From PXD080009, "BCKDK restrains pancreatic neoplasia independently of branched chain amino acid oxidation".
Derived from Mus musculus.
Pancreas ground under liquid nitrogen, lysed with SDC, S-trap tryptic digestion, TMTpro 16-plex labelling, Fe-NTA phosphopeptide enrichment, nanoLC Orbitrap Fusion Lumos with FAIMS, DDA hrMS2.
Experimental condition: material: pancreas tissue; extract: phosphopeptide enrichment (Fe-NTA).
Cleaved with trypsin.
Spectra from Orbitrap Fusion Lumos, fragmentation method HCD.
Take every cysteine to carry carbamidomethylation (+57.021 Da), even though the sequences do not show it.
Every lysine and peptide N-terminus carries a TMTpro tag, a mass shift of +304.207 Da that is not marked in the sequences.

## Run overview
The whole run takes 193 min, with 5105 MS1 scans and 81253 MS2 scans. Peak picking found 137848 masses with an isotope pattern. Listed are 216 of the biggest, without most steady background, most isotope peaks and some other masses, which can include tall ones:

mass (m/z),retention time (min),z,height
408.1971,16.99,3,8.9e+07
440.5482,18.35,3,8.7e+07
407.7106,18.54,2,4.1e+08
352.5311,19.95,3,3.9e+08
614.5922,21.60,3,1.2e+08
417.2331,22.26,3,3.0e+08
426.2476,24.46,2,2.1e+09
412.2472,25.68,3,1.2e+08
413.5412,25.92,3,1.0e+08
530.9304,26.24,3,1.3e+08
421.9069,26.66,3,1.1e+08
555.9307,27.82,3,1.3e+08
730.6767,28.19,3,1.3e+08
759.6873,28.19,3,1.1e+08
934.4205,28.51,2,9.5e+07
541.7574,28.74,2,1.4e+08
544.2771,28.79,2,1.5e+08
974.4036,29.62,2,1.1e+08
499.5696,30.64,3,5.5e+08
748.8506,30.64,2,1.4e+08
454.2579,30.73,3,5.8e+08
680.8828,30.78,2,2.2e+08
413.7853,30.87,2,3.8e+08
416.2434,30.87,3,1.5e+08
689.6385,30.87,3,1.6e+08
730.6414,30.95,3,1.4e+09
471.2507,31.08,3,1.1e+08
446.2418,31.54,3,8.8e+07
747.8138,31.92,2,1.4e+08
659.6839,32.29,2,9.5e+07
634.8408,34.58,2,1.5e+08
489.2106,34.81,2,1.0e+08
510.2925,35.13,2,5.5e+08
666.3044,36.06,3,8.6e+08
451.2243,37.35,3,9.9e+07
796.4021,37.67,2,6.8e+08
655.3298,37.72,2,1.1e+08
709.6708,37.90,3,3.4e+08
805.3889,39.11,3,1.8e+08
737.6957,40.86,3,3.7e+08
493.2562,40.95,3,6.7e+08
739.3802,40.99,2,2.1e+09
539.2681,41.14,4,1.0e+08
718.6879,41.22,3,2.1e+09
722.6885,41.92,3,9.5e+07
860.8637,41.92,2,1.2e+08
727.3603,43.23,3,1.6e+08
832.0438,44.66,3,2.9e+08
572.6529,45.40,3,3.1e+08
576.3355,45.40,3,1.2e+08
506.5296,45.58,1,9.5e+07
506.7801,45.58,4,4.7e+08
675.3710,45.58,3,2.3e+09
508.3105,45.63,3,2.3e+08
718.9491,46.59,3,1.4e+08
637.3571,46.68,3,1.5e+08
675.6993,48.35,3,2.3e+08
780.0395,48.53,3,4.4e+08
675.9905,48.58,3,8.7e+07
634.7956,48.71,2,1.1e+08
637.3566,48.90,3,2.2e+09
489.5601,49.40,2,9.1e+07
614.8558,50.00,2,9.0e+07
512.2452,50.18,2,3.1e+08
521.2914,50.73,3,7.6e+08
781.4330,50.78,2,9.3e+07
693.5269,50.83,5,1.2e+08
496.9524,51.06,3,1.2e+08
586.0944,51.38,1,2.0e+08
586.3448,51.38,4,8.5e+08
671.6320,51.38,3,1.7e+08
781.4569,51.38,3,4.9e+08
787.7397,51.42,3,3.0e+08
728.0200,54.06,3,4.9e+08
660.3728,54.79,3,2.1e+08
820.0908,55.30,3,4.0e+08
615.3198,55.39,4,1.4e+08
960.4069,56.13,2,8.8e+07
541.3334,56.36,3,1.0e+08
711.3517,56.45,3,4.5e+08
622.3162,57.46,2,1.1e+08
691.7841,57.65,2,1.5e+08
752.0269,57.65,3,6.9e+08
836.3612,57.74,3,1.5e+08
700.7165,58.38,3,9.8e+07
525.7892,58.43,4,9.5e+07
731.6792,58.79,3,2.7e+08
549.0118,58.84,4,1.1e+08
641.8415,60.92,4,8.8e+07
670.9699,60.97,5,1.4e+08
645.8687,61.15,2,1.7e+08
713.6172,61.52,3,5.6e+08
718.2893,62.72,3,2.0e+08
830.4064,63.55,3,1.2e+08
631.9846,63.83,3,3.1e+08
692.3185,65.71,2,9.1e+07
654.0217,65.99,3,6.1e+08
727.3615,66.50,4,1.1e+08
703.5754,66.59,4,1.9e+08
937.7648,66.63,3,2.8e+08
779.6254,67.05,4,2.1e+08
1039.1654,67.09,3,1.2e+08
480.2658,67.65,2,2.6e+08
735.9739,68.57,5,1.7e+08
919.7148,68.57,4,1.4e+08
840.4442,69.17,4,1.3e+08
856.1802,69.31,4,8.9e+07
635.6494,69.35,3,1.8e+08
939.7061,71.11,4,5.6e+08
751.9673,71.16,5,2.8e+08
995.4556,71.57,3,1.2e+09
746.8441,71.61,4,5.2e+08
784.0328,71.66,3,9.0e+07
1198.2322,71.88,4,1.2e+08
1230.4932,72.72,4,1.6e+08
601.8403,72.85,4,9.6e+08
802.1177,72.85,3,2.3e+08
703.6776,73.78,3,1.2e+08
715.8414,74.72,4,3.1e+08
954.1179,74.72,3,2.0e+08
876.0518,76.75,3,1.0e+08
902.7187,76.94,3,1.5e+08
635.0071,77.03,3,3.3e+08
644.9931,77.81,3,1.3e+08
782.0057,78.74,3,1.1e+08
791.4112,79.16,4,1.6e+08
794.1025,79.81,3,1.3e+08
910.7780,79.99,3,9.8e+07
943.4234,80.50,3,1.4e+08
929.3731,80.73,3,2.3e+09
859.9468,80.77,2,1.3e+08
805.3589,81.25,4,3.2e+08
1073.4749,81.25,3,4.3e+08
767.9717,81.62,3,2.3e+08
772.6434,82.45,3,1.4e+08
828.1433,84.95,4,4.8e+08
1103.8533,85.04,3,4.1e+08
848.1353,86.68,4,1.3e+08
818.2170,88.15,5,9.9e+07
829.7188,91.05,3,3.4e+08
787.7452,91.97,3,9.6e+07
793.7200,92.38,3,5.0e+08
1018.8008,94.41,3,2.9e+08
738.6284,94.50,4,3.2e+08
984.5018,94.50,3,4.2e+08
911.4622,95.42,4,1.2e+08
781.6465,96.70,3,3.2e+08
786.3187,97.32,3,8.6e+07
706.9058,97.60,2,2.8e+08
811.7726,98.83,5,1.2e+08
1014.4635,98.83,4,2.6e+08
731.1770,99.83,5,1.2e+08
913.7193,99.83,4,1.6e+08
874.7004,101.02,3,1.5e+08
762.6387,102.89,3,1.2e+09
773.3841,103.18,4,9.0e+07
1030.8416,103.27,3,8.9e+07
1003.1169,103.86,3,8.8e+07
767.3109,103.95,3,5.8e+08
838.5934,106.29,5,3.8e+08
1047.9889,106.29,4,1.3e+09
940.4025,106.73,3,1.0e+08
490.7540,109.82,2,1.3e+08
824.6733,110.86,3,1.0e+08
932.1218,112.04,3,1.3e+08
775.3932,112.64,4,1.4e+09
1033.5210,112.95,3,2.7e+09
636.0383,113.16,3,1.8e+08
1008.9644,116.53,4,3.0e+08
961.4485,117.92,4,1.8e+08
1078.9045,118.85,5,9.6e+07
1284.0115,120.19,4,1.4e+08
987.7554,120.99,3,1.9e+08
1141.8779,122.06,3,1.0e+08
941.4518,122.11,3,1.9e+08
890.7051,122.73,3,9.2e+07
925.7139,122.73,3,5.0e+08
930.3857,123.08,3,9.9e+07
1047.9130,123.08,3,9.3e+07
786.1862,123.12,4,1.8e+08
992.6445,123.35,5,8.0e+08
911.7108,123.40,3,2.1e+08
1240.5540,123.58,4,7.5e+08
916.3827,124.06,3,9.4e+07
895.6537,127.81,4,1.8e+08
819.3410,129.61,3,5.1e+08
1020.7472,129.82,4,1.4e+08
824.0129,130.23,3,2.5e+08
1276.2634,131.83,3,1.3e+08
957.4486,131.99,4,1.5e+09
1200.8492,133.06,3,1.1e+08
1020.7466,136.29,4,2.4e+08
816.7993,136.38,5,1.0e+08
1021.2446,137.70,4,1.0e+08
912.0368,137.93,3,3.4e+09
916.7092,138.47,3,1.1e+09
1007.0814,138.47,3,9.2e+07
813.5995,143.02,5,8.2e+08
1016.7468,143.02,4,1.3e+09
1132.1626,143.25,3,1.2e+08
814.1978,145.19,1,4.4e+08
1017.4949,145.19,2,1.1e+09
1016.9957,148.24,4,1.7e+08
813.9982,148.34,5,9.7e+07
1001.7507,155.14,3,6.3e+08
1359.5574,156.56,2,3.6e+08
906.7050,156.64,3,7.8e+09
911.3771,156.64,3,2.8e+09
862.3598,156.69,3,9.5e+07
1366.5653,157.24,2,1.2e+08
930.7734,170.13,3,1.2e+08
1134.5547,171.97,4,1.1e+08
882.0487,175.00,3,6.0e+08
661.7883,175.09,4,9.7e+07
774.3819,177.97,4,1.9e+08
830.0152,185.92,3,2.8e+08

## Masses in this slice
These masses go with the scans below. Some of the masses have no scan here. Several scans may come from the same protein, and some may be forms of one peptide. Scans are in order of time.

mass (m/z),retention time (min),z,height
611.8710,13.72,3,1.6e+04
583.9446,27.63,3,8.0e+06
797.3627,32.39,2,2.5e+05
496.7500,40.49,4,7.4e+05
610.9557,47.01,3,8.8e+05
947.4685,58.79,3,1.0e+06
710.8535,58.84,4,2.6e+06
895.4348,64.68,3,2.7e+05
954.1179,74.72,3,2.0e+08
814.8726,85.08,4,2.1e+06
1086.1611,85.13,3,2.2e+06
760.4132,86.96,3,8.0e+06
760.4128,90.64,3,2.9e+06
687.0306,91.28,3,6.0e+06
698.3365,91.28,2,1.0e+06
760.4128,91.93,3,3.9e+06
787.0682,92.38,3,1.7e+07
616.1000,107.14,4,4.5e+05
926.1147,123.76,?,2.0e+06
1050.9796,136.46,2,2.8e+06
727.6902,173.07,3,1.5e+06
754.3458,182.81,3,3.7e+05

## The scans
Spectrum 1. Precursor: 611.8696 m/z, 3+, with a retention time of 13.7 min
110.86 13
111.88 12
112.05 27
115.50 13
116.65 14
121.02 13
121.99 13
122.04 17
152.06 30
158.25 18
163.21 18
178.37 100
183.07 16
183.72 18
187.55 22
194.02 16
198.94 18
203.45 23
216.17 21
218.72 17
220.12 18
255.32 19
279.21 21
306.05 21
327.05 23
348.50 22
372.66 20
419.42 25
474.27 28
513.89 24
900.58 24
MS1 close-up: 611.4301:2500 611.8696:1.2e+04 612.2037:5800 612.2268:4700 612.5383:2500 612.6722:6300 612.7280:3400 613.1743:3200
Peptide call: not identified

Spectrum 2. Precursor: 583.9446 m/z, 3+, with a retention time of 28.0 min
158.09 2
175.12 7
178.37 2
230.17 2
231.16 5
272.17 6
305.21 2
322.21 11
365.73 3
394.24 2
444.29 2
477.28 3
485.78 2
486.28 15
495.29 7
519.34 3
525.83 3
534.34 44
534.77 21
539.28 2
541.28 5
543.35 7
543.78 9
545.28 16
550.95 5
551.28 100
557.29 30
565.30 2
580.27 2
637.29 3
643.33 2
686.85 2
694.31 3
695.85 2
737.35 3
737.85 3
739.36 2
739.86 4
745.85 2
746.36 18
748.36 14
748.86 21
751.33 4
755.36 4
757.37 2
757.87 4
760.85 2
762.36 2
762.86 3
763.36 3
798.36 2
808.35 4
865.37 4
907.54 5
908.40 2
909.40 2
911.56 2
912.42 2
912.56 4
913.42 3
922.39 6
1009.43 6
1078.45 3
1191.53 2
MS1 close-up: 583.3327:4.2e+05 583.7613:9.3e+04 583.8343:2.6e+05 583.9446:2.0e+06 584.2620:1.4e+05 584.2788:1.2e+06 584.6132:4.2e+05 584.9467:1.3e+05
Peptide call: RLS[Phospho]SGGGGGGGSSSSR, 0.98
Identified fragments:
551.28	precursor-H3PO4³⁺
322.21	b3-H3PO4²⁺
175.12	y1
922.39	y12
1009.43	y13
231.16	b1²⁺
808.35	y10
751.33	y9
865.37	y11
1078.45	y14-H3PO4
694.31	y8
637.29	y7
365.73	b4-H3PO4²⁺
565.30	b11-H3PO4²⁺
1191.53	y15-H3PO4
394.24	b5-H3PO4²⁺
305.21	whole tag
158.09	y1-NH3
580.27	y6
695.85	b14-H3PO4²⁺

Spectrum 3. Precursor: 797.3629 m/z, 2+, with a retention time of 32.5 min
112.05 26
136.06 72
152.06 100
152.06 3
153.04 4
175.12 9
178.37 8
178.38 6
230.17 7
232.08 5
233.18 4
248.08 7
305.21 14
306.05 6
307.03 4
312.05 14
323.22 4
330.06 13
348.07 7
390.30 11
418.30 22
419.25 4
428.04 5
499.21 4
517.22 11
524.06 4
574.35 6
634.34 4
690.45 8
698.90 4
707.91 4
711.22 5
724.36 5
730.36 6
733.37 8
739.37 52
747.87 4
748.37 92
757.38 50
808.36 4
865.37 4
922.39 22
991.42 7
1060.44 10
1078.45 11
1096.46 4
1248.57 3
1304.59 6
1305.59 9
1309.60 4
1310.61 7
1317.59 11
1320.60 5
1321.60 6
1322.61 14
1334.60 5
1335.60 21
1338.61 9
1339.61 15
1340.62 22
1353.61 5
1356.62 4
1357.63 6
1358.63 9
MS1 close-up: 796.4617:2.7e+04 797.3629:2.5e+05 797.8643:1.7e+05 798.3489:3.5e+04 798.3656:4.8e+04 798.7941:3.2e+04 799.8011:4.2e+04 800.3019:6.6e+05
Against scan 2, the neutral mass is about 156.10 Da lighter. Recurring here: that scan's y1, y10, y11 and y12.
Peptide call: LSS[Phospho]GGGGGGGSSSSR, 0.80; else LS[Phospho]SGGGGGGGSSSSR, 0.05
Positional isomers that this scan does not fully resolve.
Identified fragments for the leading candidate:
748.37	precursor-H3PO4²⁺
922.39	y12
418.30	b1
305.21	whole tag
390.30	a1
1078.45	y14-H3PO4
175.12	y1
991.42	y13-H3PO4
574.35	b3-H3PO4
865.37	y11
808.36	y10

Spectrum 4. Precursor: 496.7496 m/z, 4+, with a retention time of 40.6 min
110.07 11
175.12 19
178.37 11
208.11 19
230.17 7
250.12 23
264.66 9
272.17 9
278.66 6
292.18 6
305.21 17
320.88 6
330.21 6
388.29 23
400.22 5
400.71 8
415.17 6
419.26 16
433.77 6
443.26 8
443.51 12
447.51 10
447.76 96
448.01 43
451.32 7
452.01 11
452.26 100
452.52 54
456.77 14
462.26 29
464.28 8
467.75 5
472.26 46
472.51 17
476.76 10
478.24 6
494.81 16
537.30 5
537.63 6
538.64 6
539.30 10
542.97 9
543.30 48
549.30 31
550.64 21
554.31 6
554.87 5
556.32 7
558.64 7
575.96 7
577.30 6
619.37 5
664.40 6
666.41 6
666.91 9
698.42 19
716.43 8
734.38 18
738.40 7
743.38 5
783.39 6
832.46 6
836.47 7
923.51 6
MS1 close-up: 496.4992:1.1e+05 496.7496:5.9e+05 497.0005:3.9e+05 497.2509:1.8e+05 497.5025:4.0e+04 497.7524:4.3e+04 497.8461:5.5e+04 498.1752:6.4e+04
Peptide call: NHKPS[Phospho]RS[Phospho]FSR, 0.45; else NHKPS[Phospho]RSFS[Phospho]R, 0.40
Positional isomers that this scan does not fully resolve.
Identified fragments for the leading candidate:
472.26	precursor-H3PO4⁴⁺
175.12	y1
734.38	y9-H3PO4²⁺
305.21	whole tag
472.51	precursor-H3PO4⁴⁺ 13C
494.81	b3²⁺
419.26	b1
110.07	imm. H
556.32	b2
330.21	b3³⁺
478.24	y4-H3PO4
278.66	b2²⁺

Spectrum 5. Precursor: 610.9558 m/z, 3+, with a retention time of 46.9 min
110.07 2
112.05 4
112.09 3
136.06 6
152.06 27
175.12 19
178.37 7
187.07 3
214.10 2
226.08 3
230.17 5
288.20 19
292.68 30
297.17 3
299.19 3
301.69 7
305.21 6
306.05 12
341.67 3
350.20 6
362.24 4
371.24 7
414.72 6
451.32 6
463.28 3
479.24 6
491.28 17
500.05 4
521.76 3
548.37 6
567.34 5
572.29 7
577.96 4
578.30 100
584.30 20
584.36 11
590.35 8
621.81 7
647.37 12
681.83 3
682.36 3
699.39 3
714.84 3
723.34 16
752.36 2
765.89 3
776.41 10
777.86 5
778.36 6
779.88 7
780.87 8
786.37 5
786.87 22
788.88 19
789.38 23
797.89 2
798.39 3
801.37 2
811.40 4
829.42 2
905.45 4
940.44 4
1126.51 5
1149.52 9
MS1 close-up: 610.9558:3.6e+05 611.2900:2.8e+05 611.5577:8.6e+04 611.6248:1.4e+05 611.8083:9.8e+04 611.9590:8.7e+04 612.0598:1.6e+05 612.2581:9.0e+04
Peptide call: GEVGEEEDGRT[Phospho]IR, 0.99
Identified fragments:
578.30	precursor-H3PO4³⁺
292.68	y5-H3PO4²⁺
175.12	y1
288.20	y2
491.28	b2
723.34	b11-H3PO4²⁺
647.37	b4
584.36	y5-H3PO4
776.41	b5
1149.52	b8
590.35	b3
621.81	y11-H3PO4²⁺
779.88	b12-H3PO4²⁺
371.24	y3-H3PO4
479.24	y8-H3PO4²⁺
305.21	whole tag
414.72	y7-H3PO4²⁺
350.20	y6-H3PO4²⁺
905.45	b6
362.24	b1
341.67	y5²⁺
699.39	y6-H3PO4
112.09	imm. R-NH3
187.07	int GE
681.83	b10²⁺
463.28	a2

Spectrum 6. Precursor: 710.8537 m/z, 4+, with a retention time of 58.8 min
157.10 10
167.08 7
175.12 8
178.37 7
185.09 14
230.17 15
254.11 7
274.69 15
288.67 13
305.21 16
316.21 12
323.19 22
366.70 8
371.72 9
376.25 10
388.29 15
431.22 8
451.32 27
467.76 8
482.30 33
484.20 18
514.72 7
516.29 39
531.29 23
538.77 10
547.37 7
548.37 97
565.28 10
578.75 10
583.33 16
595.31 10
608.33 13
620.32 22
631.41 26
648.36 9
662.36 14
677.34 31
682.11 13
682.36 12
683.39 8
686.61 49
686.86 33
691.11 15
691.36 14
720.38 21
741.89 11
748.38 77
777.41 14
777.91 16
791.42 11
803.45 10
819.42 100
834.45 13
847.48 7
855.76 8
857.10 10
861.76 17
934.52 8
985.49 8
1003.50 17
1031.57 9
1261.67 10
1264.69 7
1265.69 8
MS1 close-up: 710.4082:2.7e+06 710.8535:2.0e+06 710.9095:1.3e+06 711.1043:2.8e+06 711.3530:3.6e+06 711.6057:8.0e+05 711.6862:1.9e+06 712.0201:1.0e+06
Peptide call: RDS[Phospho]SESQLASTESDKPTTGR, 0.90; else RDSS[Phospho]ESQLASTESDKPTTGR, 0.10
Positional isomers that this scan does not fully resolve.
Identified fragments for the leading candidate:
482.30	y6²⁺
531.29	y5
323.19	b3-H3PO4²⁺
777.91	y12²⁺ 13C
305.21	whole tag
583.33	y8²⁺
777.41	y12²⁺
288.67	b2²⁺
741.89	y11²⁺
538.77	b7-H3PO4²⁺
595.31	b8-H3PO4²⁺
578.75	b7-H2O²⁺
366.70	b4-H3PO4²⁺
431.22	b5-H3PO4²⁺
175.12	y1
514.72	b6-H2O²⁺

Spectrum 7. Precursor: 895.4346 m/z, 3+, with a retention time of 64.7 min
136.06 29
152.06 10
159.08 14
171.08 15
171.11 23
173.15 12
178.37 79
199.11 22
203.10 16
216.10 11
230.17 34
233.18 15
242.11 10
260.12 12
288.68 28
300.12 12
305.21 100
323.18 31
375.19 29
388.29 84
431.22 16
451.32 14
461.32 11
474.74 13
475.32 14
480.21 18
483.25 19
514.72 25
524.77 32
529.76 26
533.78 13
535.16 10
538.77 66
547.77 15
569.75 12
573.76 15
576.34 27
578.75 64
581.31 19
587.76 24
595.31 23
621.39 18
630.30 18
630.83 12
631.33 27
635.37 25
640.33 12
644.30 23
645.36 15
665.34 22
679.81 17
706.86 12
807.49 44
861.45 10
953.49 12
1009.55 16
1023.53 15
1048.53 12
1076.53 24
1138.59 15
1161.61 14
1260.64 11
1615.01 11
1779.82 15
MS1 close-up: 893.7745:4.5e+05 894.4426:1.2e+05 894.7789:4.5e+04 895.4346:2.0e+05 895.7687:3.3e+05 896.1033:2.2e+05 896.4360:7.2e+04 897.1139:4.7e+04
Peptide call: RDS[Phospho]SESQLASTESDKPTTG, 0.95
Identified fragments:
305.21	whole tag
538.77	b7-H3PO4²⁺
578.75	b7-H2O²⁺
807.49	y5
323.18	b3-H3PO4²⁺
375.19	y4
288.68	b2²⁺
576.34	b2
514.72	b6-H2O²⁺
635.37	int SDK
587.76	b7²⁺
1076.53	b7-H3PO4
171.11	int PT-CO
644.30	b8²⁺
595.31	b8-H3PO4²⁺
199.11	int PT
480.21	b5²⁺
679.81	b9²⁺
203.10	int TT
1009.55	y7
431.22	b5-H3PO4²⁺
1779.82	b14-H3PO4
645.36	b3-H3PO4
1138.59	y8
159.08	y2-H2O
474.74	b6-H3PO4²⁺
630.83	b9-H3PO4²⁺
260.12	y3-H2O
216.10	int SQ
1260.64	b9-H3PO4
461.32	b1
861.45	b5-H3PO4

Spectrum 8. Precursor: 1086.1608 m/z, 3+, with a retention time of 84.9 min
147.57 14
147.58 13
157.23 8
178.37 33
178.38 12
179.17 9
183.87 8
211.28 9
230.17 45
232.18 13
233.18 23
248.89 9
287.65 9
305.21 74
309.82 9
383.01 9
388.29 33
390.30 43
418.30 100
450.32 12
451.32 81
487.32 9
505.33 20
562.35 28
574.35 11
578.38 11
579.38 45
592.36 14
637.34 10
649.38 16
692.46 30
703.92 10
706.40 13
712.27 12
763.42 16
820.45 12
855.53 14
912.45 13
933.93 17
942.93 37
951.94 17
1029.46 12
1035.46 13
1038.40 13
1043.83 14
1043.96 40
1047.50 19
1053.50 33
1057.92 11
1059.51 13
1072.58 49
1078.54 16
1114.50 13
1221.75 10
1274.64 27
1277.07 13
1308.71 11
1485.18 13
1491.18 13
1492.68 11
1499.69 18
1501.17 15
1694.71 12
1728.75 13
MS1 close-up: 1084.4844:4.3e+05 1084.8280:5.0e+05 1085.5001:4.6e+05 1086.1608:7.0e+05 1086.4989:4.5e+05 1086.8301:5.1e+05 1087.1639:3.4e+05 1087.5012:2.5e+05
Peptide call: LSSGGGGGGGSSSS[Phospho]RYEDSDGCYLQK, 0.30; else LSSGGGGGGGSSS[Phospho]SRYEDSDGCYLQK, 0.30; else LSSGGGGGGGSS[Phospho]SSRYEDSDGCYLQK, 0.30; else LSSGGGGGGGS[Phospho]SSSRYEDSDGCYLQK, 0.05
Positional isomers that this scan does not fully resolve.
Identified fragments for the leading candidate:
418.30	b1
451.32	y1
305.21	whole tag
1072.58	y6
579.38	y2
390.30	a1
1043.96	b20-H3PO4²⁺
942.93	b18-H3PO4²⁺
1053.50	precursor-H3PO4³⁺
692.46	y3
562.35	y2-NH3
1274.64	y8
505.33	b2
1078.54	b11
649.38	b4
763.42	b6
855.53	y4
592.36	b3
706.40	b5
820.45	b7
574.35	b3-H2O
487.32	b2-H2O

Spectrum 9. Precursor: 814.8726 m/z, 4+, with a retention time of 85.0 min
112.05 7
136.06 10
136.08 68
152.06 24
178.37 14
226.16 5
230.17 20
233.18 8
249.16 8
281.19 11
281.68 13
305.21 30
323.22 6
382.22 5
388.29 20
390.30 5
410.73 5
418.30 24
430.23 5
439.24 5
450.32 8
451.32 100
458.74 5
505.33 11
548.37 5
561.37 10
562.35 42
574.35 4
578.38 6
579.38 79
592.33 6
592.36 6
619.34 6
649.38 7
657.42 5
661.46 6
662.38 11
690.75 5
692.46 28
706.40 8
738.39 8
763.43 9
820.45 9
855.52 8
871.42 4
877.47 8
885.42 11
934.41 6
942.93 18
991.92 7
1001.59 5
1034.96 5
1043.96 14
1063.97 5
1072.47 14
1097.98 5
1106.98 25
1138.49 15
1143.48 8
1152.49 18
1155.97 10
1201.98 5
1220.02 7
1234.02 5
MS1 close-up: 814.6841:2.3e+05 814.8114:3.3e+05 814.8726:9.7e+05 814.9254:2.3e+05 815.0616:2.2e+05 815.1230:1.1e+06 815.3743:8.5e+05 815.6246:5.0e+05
Peptide call: LSSGGGGGGGS[Phospho]SSSRYEDSDGCYLQK, 0.30; else LSSGGGGGGGSS[Phospho]SSRYEDSDGCYLQK, 0.25; else LSSGGGGGGGSSSS[Phospho]RYEDSDGCYLQK, 0.20; else LSSGGGGGGGSSS[Phospho]SRYEDSDGCYLQK, 0.20
Positional isomers that this scan does not fully resolve.
Identified fragments for the leading candidate:
451.32	y1
579.38	y2
136.08	imm. Y
562.35	y2-NH3
305.21	whole tag
692.46	y3
418.30	b1
1152.49	b22-H3PO4²⁺
942.93	b18-H3PO4²⁺
1072.47	b21-H3PO4²⁺
1043.96	b20-H3PO4²⁺
281.68	y2-NH3²⁺
885.42	b17-H3PO4²⁺
505.33	b2
561.37	y2-H2O
820.45	b7
763.43	b6
855.52	y4
706.40	b5
877.47	b8
991.92	b18²⁺
649.38	b4
592.36	b3
934.41	b17²⁺
390.30	a1
1234.02	b23-H3PO4²⁺
226.16	y1²⁺
574.35	b3-H2O

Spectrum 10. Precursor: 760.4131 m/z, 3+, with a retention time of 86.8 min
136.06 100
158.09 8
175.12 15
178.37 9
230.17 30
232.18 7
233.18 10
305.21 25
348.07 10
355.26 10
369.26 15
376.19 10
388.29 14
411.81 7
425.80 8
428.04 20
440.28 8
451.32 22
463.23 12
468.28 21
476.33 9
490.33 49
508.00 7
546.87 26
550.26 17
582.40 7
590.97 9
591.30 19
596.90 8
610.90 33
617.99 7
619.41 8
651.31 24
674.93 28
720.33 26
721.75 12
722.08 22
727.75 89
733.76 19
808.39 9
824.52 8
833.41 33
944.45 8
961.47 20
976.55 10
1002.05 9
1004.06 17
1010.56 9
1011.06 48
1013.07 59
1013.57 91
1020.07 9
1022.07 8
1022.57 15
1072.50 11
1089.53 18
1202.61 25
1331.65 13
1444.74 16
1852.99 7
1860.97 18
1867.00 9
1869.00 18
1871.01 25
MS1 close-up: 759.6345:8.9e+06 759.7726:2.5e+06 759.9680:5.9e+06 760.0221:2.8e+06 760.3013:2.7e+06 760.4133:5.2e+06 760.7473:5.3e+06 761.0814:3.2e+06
Peptide call: KLELQQLS[Phospho]TSSSGGR, 0.98
Identified fragments:
727.75	precursor-H3PO4³⁺
490.33	b3²⁺
833.41	y9-H3PO4
610.90	b5²⁺
674.93	b6²⁺
720.33	y8-H3PO4
546.87	b4²⁺
305.21	whole tag
1202.61	y12-H3PO4
651.31	y7
961.47	y10-H3PO4
1089.53	y11-H3PO4
550.26	y6
1444.74	y14-H3PO4
369.26	b1²⁺
175.12	y1
1331.65	y13-H3PO4
463.23	y5
376.19	y4
425.80	b2²⁺
158.09	y1-NH3

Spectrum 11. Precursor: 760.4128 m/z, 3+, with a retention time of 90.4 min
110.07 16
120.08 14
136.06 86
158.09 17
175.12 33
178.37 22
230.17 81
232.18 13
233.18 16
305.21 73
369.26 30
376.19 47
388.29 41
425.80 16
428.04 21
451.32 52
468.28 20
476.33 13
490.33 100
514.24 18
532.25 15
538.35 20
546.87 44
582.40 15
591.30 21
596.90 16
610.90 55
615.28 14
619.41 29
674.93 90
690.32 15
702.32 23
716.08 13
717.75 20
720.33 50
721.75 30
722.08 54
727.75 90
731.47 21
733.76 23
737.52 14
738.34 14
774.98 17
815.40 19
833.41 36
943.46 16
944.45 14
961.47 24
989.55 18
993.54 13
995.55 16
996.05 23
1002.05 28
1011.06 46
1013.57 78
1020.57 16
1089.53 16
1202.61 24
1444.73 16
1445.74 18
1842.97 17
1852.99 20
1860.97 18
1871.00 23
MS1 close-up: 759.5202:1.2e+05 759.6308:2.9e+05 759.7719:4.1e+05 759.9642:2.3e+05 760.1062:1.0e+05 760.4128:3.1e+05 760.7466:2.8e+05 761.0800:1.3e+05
Same precursor as scan 10, but 4 min later. A modification may sit on another residue here, which would move the fragments between the two sites. Shared peaks include scan 10's b1²⁺, b2²⁺, b3²⁺, b4²⁺, b5²⁺, b6²⁺, y1 and y4.
Peptide call: KLELQQLSTSS[Phospho]SGGR, 0.70; else KLELQQLSTS[Phospho]SSGGR, 0.25
Positional isomers that this scan does not fully resolve.
Identified fragments for the leading candidate:
490.33	b3²⁺
727.75	precursor-H3PO4³⁺
674.93	b6²⁺
305.21	whole tag
610.90	b5²⁺
720.33	y8-H3PO4
376.19	y4
546.87	b4²⁺
833.41	y9-H3PO4
175.12	y1
369.26	b1²⁺
961.47	y10-H3PO4
1202.61	y12-H3PO4
731.47	b7²⁺
538.35	b4-NH3²⁺
1445.74	y14-H3PO4 13C
158.09	y1-NH3
774.98	b8²⁺
1444.73	y14-H3PO4
1089.53	y11-H3PO4
425.80	b2²⁺
532.25	y6-H3PO4
737.52	b1

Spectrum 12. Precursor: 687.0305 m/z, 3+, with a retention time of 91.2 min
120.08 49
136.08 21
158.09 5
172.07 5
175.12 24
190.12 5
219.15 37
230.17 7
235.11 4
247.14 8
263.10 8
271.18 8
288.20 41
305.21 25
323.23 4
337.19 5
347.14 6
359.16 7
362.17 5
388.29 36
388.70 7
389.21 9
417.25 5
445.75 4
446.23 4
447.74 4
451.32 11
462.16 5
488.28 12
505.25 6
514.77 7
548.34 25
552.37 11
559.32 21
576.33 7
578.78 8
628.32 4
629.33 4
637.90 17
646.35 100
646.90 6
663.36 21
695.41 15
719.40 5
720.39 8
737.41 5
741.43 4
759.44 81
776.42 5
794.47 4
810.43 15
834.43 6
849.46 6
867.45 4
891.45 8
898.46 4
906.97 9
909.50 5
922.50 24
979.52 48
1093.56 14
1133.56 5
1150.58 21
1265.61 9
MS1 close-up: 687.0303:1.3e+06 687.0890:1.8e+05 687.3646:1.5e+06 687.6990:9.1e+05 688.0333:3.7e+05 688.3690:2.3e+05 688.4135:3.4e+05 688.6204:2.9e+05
Peptide call: VGDEADFTLRIFSER, 0.50
Identified fragments:
120.08	imm. F
305.21	whole tag
548.34	a3
175.12	y1
891.45	b6
576.33	b3
158.09	y1-NH3
776.42	b5

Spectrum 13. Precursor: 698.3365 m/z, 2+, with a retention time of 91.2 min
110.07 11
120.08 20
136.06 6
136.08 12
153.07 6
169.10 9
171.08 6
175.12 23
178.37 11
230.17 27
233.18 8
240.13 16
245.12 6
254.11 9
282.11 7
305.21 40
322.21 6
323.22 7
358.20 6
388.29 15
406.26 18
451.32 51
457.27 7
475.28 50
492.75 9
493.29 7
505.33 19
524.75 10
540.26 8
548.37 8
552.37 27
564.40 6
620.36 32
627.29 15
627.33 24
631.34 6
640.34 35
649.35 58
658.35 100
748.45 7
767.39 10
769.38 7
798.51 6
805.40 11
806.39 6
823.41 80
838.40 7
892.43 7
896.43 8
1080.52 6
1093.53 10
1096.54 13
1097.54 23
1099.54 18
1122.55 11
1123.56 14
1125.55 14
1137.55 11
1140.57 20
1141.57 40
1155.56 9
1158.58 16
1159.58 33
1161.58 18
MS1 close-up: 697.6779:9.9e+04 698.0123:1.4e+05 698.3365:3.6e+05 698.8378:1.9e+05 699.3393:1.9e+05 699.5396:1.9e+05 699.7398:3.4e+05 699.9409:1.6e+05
Peptide call: TS[Phospho]PVSFMSR, 0.99
Identified fragments:
823.41	y7
649.35	precursor-H3PO4²⁺
475.28	b2-H3PO4
305.21	whole tag
175.12	y1
120.08	imm. F
406.26	b1
627.29	y5
805.40	y7-H2O
540.26	y4
892.43	y8-H3PO4
838.40	b5-H2O
769.38	b4
245.12	y2-NH3
806.39	y7-NH3

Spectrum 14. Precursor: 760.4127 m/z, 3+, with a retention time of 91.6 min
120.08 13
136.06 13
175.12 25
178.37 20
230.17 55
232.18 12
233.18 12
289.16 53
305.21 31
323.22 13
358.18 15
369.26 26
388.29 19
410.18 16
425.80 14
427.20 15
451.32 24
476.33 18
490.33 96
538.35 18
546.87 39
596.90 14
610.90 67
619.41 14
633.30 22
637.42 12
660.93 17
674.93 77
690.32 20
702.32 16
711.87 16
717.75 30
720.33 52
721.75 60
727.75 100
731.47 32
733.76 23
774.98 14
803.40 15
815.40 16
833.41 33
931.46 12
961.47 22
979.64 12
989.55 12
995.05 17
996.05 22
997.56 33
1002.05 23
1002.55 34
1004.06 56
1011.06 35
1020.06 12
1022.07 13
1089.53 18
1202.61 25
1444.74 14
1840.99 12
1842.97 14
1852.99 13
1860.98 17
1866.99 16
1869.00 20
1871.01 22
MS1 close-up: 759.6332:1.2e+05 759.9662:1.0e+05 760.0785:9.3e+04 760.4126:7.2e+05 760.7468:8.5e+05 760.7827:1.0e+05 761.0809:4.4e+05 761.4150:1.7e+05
The same precursor as scan 10, but 5 min later. A modification may sit on another residue here, which would move the fragments between the two sites. Shared peaks include scan 10's b1²⁺, b2²⁺, b3²⁺, b4²⁺, b5²⁺, b6²⁺ and y1.
Peptide call: KLELQQLSTSSS[Phospho]GGR, 0.90
Identified fragments:
727.75	precursor-H3PO4³⁺
490.33	b3²⁺
674.93	b6²⁺
610.90	b5²⁺
289.16	y3
720.33	y8-H3PO4
546.87	b4²⁺
833.41	y9-H3PO4
731.47	b7²⁺
305.21	whole tag
369.26	b1²⁺
175.12	y1
1202.61	y12-H3PO4
633.30	y7-H3PO4
961.47	y10-H3PO4
1089.53	y11-H3PO4
538.35	b4-NH3²⁺
358.18	y4-H3PO4
774.98	b8²⁺
425.80	b2²⁺
1444.74	y14-H3PO4
979.64	b3

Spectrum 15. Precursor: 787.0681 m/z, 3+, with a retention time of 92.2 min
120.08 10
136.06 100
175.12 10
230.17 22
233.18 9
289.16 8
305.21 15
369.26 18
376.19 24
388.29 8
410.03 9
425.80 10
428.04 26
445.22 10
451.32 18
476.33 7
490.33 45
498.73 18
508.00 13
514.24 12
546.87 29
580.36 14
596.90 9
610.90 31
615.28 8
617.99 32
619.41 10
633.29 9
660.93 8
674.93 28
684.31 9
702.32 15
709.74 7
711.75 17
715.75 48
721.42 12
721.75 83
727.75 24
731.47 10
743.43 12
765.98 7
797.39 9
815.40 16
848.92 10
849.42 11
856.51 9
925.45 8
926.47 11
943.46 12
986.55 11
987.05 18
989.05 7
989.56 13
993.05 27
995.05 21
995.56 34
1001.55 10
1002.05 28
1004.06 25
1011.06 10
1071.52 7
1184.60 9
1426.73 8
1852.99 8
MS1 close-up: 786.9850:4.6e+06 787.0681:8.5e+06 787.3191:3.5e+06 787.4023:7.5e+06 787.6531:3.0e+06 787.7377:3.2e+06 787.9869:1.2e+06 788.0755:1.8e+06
Compared with scan 10, the neutral mass is about 79.96 Da heavier. Shared peaks include that scan's b1²⁺, b2²⁺, b3²⁺, b4²⁺, b5²⁺, b6²⁺, y1 and y4.
Peptide call: KLELQQLS[Phospho]TSS[Phospho]SGGR, 0.85; else KLELQQLS[Phospho]TS[Phospho]SSGGR, 0.05
Positional isomers that this scan does not fully resolve.
Identified fragments for the leading candidate:
490.33	b3²⁺
610.90	b5²⁺
546.87	b4²⁺
674.93	b6²⁺
376.19	y4
369.26	b1²⁺
305.21	whole tag
445.22	y5-H3PO4
425.80	b2²⁺
175.12	y1
731.47	b7²⁺
633.29	y7-H3PO4
289.16	y3
765.98	b8-H3PO4²⁺

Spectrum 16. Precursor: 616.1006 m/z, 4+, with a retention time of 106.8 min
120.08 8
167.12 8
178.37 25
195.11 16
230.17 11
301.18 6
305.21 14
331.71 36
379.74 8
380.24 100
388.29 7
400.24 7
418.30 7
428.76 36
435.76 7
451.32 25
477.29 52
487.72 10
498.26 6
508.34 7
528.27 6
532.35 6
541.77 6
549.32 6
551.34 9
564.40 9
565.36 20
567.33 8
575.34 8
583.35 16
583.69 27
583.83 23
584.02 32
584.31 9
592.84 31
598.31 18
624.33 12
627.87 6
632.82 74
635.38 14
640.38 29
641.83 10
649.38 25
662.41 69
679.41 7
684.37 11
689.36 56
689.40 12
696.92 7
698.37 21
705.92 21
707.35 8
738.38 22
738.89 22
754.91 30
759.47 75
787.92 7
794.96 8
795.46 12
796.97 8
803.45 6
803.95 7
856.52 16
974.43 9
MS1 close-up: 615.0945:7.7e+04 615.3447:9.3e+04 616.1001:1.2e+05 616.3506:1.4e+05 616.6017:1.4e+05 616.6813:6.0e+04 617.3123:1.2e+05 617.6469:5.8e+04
Peptide call: ARPTS[Phospho]AGGLSLLPPPPGGK, 0.70; else ARPT[Phospho]SAGGLSLLPPPPGGK, 0.30
Positional isomers that this scan does not fully resolve.
Identified fragments for the leading candidate:
380.24	y5²⁺
759.47	y5
632.82	b10-H2O²⁺
662.41	y4
689.36	b11-H2O²⁺
477.29	y7²⁺
331.71	y4²⁺
428.76	y6²⁺
592.84	b10-H3PO4²⁺
754.91	b12²⁺
451.32	y1
649.38	b11-H3PO4²⁺
698.37	b11²⁺
705.92	b12-H3PO4²⁺
565.36	y3
598.31	b9²⁺
856.52	y6
195.11	int PP
305.21	whole tag
641.83	b10²⁺
167.12	int PP-CO
508.34	y2
435.76	b6-H3PO4²⁺
400.24	b5-H3PO4²⁺
541.77	b8²⁺
549.32	b9-H3PO4²⁺
532.35	b2

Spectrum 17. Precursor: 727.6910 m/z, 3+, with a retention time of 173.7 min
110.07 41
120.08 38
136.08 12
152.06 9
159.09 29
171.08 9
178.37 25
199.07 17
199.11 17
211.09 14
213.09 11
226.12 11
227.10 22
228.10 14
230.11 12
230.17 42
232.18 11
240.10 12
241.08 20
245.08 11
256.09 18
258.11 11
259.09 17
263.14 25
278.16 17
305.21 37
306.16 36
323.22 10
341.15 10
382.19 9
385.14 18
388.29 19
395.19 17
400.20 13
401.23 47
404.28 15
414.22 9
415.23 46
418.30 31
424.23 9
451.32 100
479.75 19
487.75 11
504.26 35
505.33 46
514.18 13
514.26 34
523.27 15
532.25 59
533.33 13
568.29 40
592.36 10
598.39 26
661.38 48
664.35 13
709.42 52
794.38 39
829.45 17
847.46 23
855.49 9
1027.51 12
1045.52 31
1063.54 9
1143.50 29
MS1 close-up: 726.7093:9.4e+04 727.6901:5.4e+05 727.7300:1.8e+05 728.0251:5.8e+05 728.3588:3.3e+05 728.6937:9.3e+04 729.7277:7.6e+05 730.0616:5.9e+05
Peptide call: LSSS[Phospho]WESLLPEPAHPF, 0.90; else LSS[Phospho]SWESLLPEPAHPF, 0.10
Positional isomers that this scan does not fully resolve.
Identified fragments for the leading candidate:
532.25	int PEPAH
661.38	b4-H3PO4
505.33	b2
110.07	imm. H
568.29	y5
794.38	y7
120.08	imm. F
305.21	whole tag
306.16	int PAH
418.30	b1
1143.50	b7-H2O
159.09	imm. W
263.14	y2
847.46	b5-H3PO4
395.19	int PEPA
400.20	y3
592.36	b3
1063.54	b7-H3PO4
382.19	y3-H2O

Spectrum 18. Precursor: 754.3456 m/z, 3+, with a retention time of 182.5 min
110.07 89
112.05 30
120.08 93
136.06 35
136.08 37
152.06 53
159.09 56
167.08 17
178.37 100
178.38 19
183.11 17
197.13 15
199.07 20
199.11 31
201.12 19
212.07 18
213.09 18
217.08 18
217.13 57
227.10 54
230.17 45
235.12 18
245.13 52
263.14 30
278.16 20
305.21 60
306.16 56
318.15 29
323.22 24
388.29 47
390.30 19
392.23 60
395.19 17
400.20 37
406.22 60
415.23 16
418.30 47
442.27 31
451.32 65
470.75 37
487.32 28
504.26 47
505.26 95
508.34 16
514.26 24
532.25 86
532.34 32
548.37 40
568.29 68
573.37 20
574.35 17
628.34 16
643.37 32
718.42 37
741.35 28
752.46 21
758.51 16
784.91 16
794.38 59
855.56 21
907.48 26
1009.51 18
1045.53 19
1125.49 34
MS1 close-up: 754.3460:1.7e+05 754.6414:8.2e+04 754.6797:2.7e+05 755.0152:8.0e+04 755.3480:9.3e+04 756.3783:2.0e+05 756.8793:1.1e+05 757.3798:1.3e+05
Peptide call: LS[Phospho]SS[Phospho]WESLLPEPAHPF, 0.50; else LSS[Phospho]S[Phospho]WESLLPEPAHPF, 0.30; else LS[Phospho]SSWES[Phospho]LLPEPAHPF, 0.05; else LSS[Phospho]SWES[Phospho]LLPEPAHPF, 0.05
Positional isomers that this scan does not fully resolve.
Identified fragments for the leading candidate:
120.08	imm. F
110.07	imm. H
532.25	int PEPAH
568.29	y5
305.21	whole tag
794.38	y7
159.09	imm. W
306.16	int PAH
245.13	y2-H2O
418.30	b1
400.20	y3
263.14	y2
487.32	b2-H3PO4
741.35	b4-H3PO4
390.30	a1
395.19	int PEPA
574.35	b3-H3PO4

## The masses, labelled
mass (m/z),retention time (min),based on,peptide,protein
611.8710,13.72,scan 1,not assigned,-
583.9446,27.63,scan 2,RLS[Phospho]SGGGGGGGSSSSR,Cckar
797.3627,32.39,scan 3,LSS[Phospho]GGGGGGGSSSSR (site uncertain),Cckar
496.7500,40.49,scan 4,NHKPS[Phospho]RS[Phospho]FSR (site uncertain),Srsf3
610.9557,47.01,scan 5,GEVGEEEDGRT[Phospho]IR,Cckar
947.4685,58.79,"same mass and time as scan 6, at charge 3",RDS[Phospho]SESQLASTESDKPTTGR (site uncertain),Ark2n
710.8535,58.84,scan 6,RDS[Phospho]SESQLASTESDKPTTGR (site uncertain),Ark2n
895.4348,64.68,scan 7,RDS[Phospho]SESQLASTESDKPTTG,Ark2n
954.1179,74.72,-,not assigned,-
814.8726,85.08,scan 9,LSSGGGGGGGS[Phospho]SSSRYEDSDGCYLQK (site uncertain),Cckar
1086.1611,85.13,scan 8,LSSGGGGGGGSSSS[Phospho]RYEDSDGCYLQK (site uncertain),Cckar
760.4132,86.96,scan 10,KLELQQLS[Phospho]TSSSGGR,Cckar
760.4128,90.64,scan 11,KLELQQLSTSS[Phospho]SGGR (site uncertain),Cckar
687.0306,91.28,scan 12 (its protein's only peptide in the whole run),VGDEADFTLRIFSER (uncertain),"Capn12, if the peptide is right (rests on one peptide)"
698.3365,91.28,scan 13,TS[Phospho]PVSFMSR,Sptb
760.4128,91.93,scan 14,KLELQQLSTSSS[Phospho]GGR,Cckar
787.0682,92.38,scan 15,KLELQQLS[Phospho]TSS[Phospho]SGGR (site uncertain),Cckar
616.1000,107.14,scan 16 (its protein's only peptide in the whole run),ARPTS[Phospho]AGGLSLLPPPPGGK (site uncertain),Necap2 (rests on one peptide)
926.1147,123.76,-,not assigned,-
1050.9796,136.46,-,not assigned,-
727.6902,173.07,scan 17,LSSS[Phospho]WESLLPEPAHPF (site uncertain),Sptb
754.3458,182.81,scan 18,LS[Phospho]SS[Phospho]WESLLPEPAHPF (site uncertain),Sptb

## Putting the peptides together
- Scans 2, 3, 5, 8, 9, 10, 11, 14 and 15: 5 peptides of Cholecystokinin receptor type A (Cckar, O08786). These scans cover residues 254-280, 286-300 and 406-418 of its 436 residues.
- Scans 6 and 7: 2 peptides of Protein ARK2N (Ark2n, Q8BH50). These scans cover residues 64-83 of its 245 residues.
- Scans 13, 17 and 18: 2 peptides of Spectrin beta chain, erythrocytic (Sptb, P15508). These scans cover residues 2104-2128 of its 2128 residues.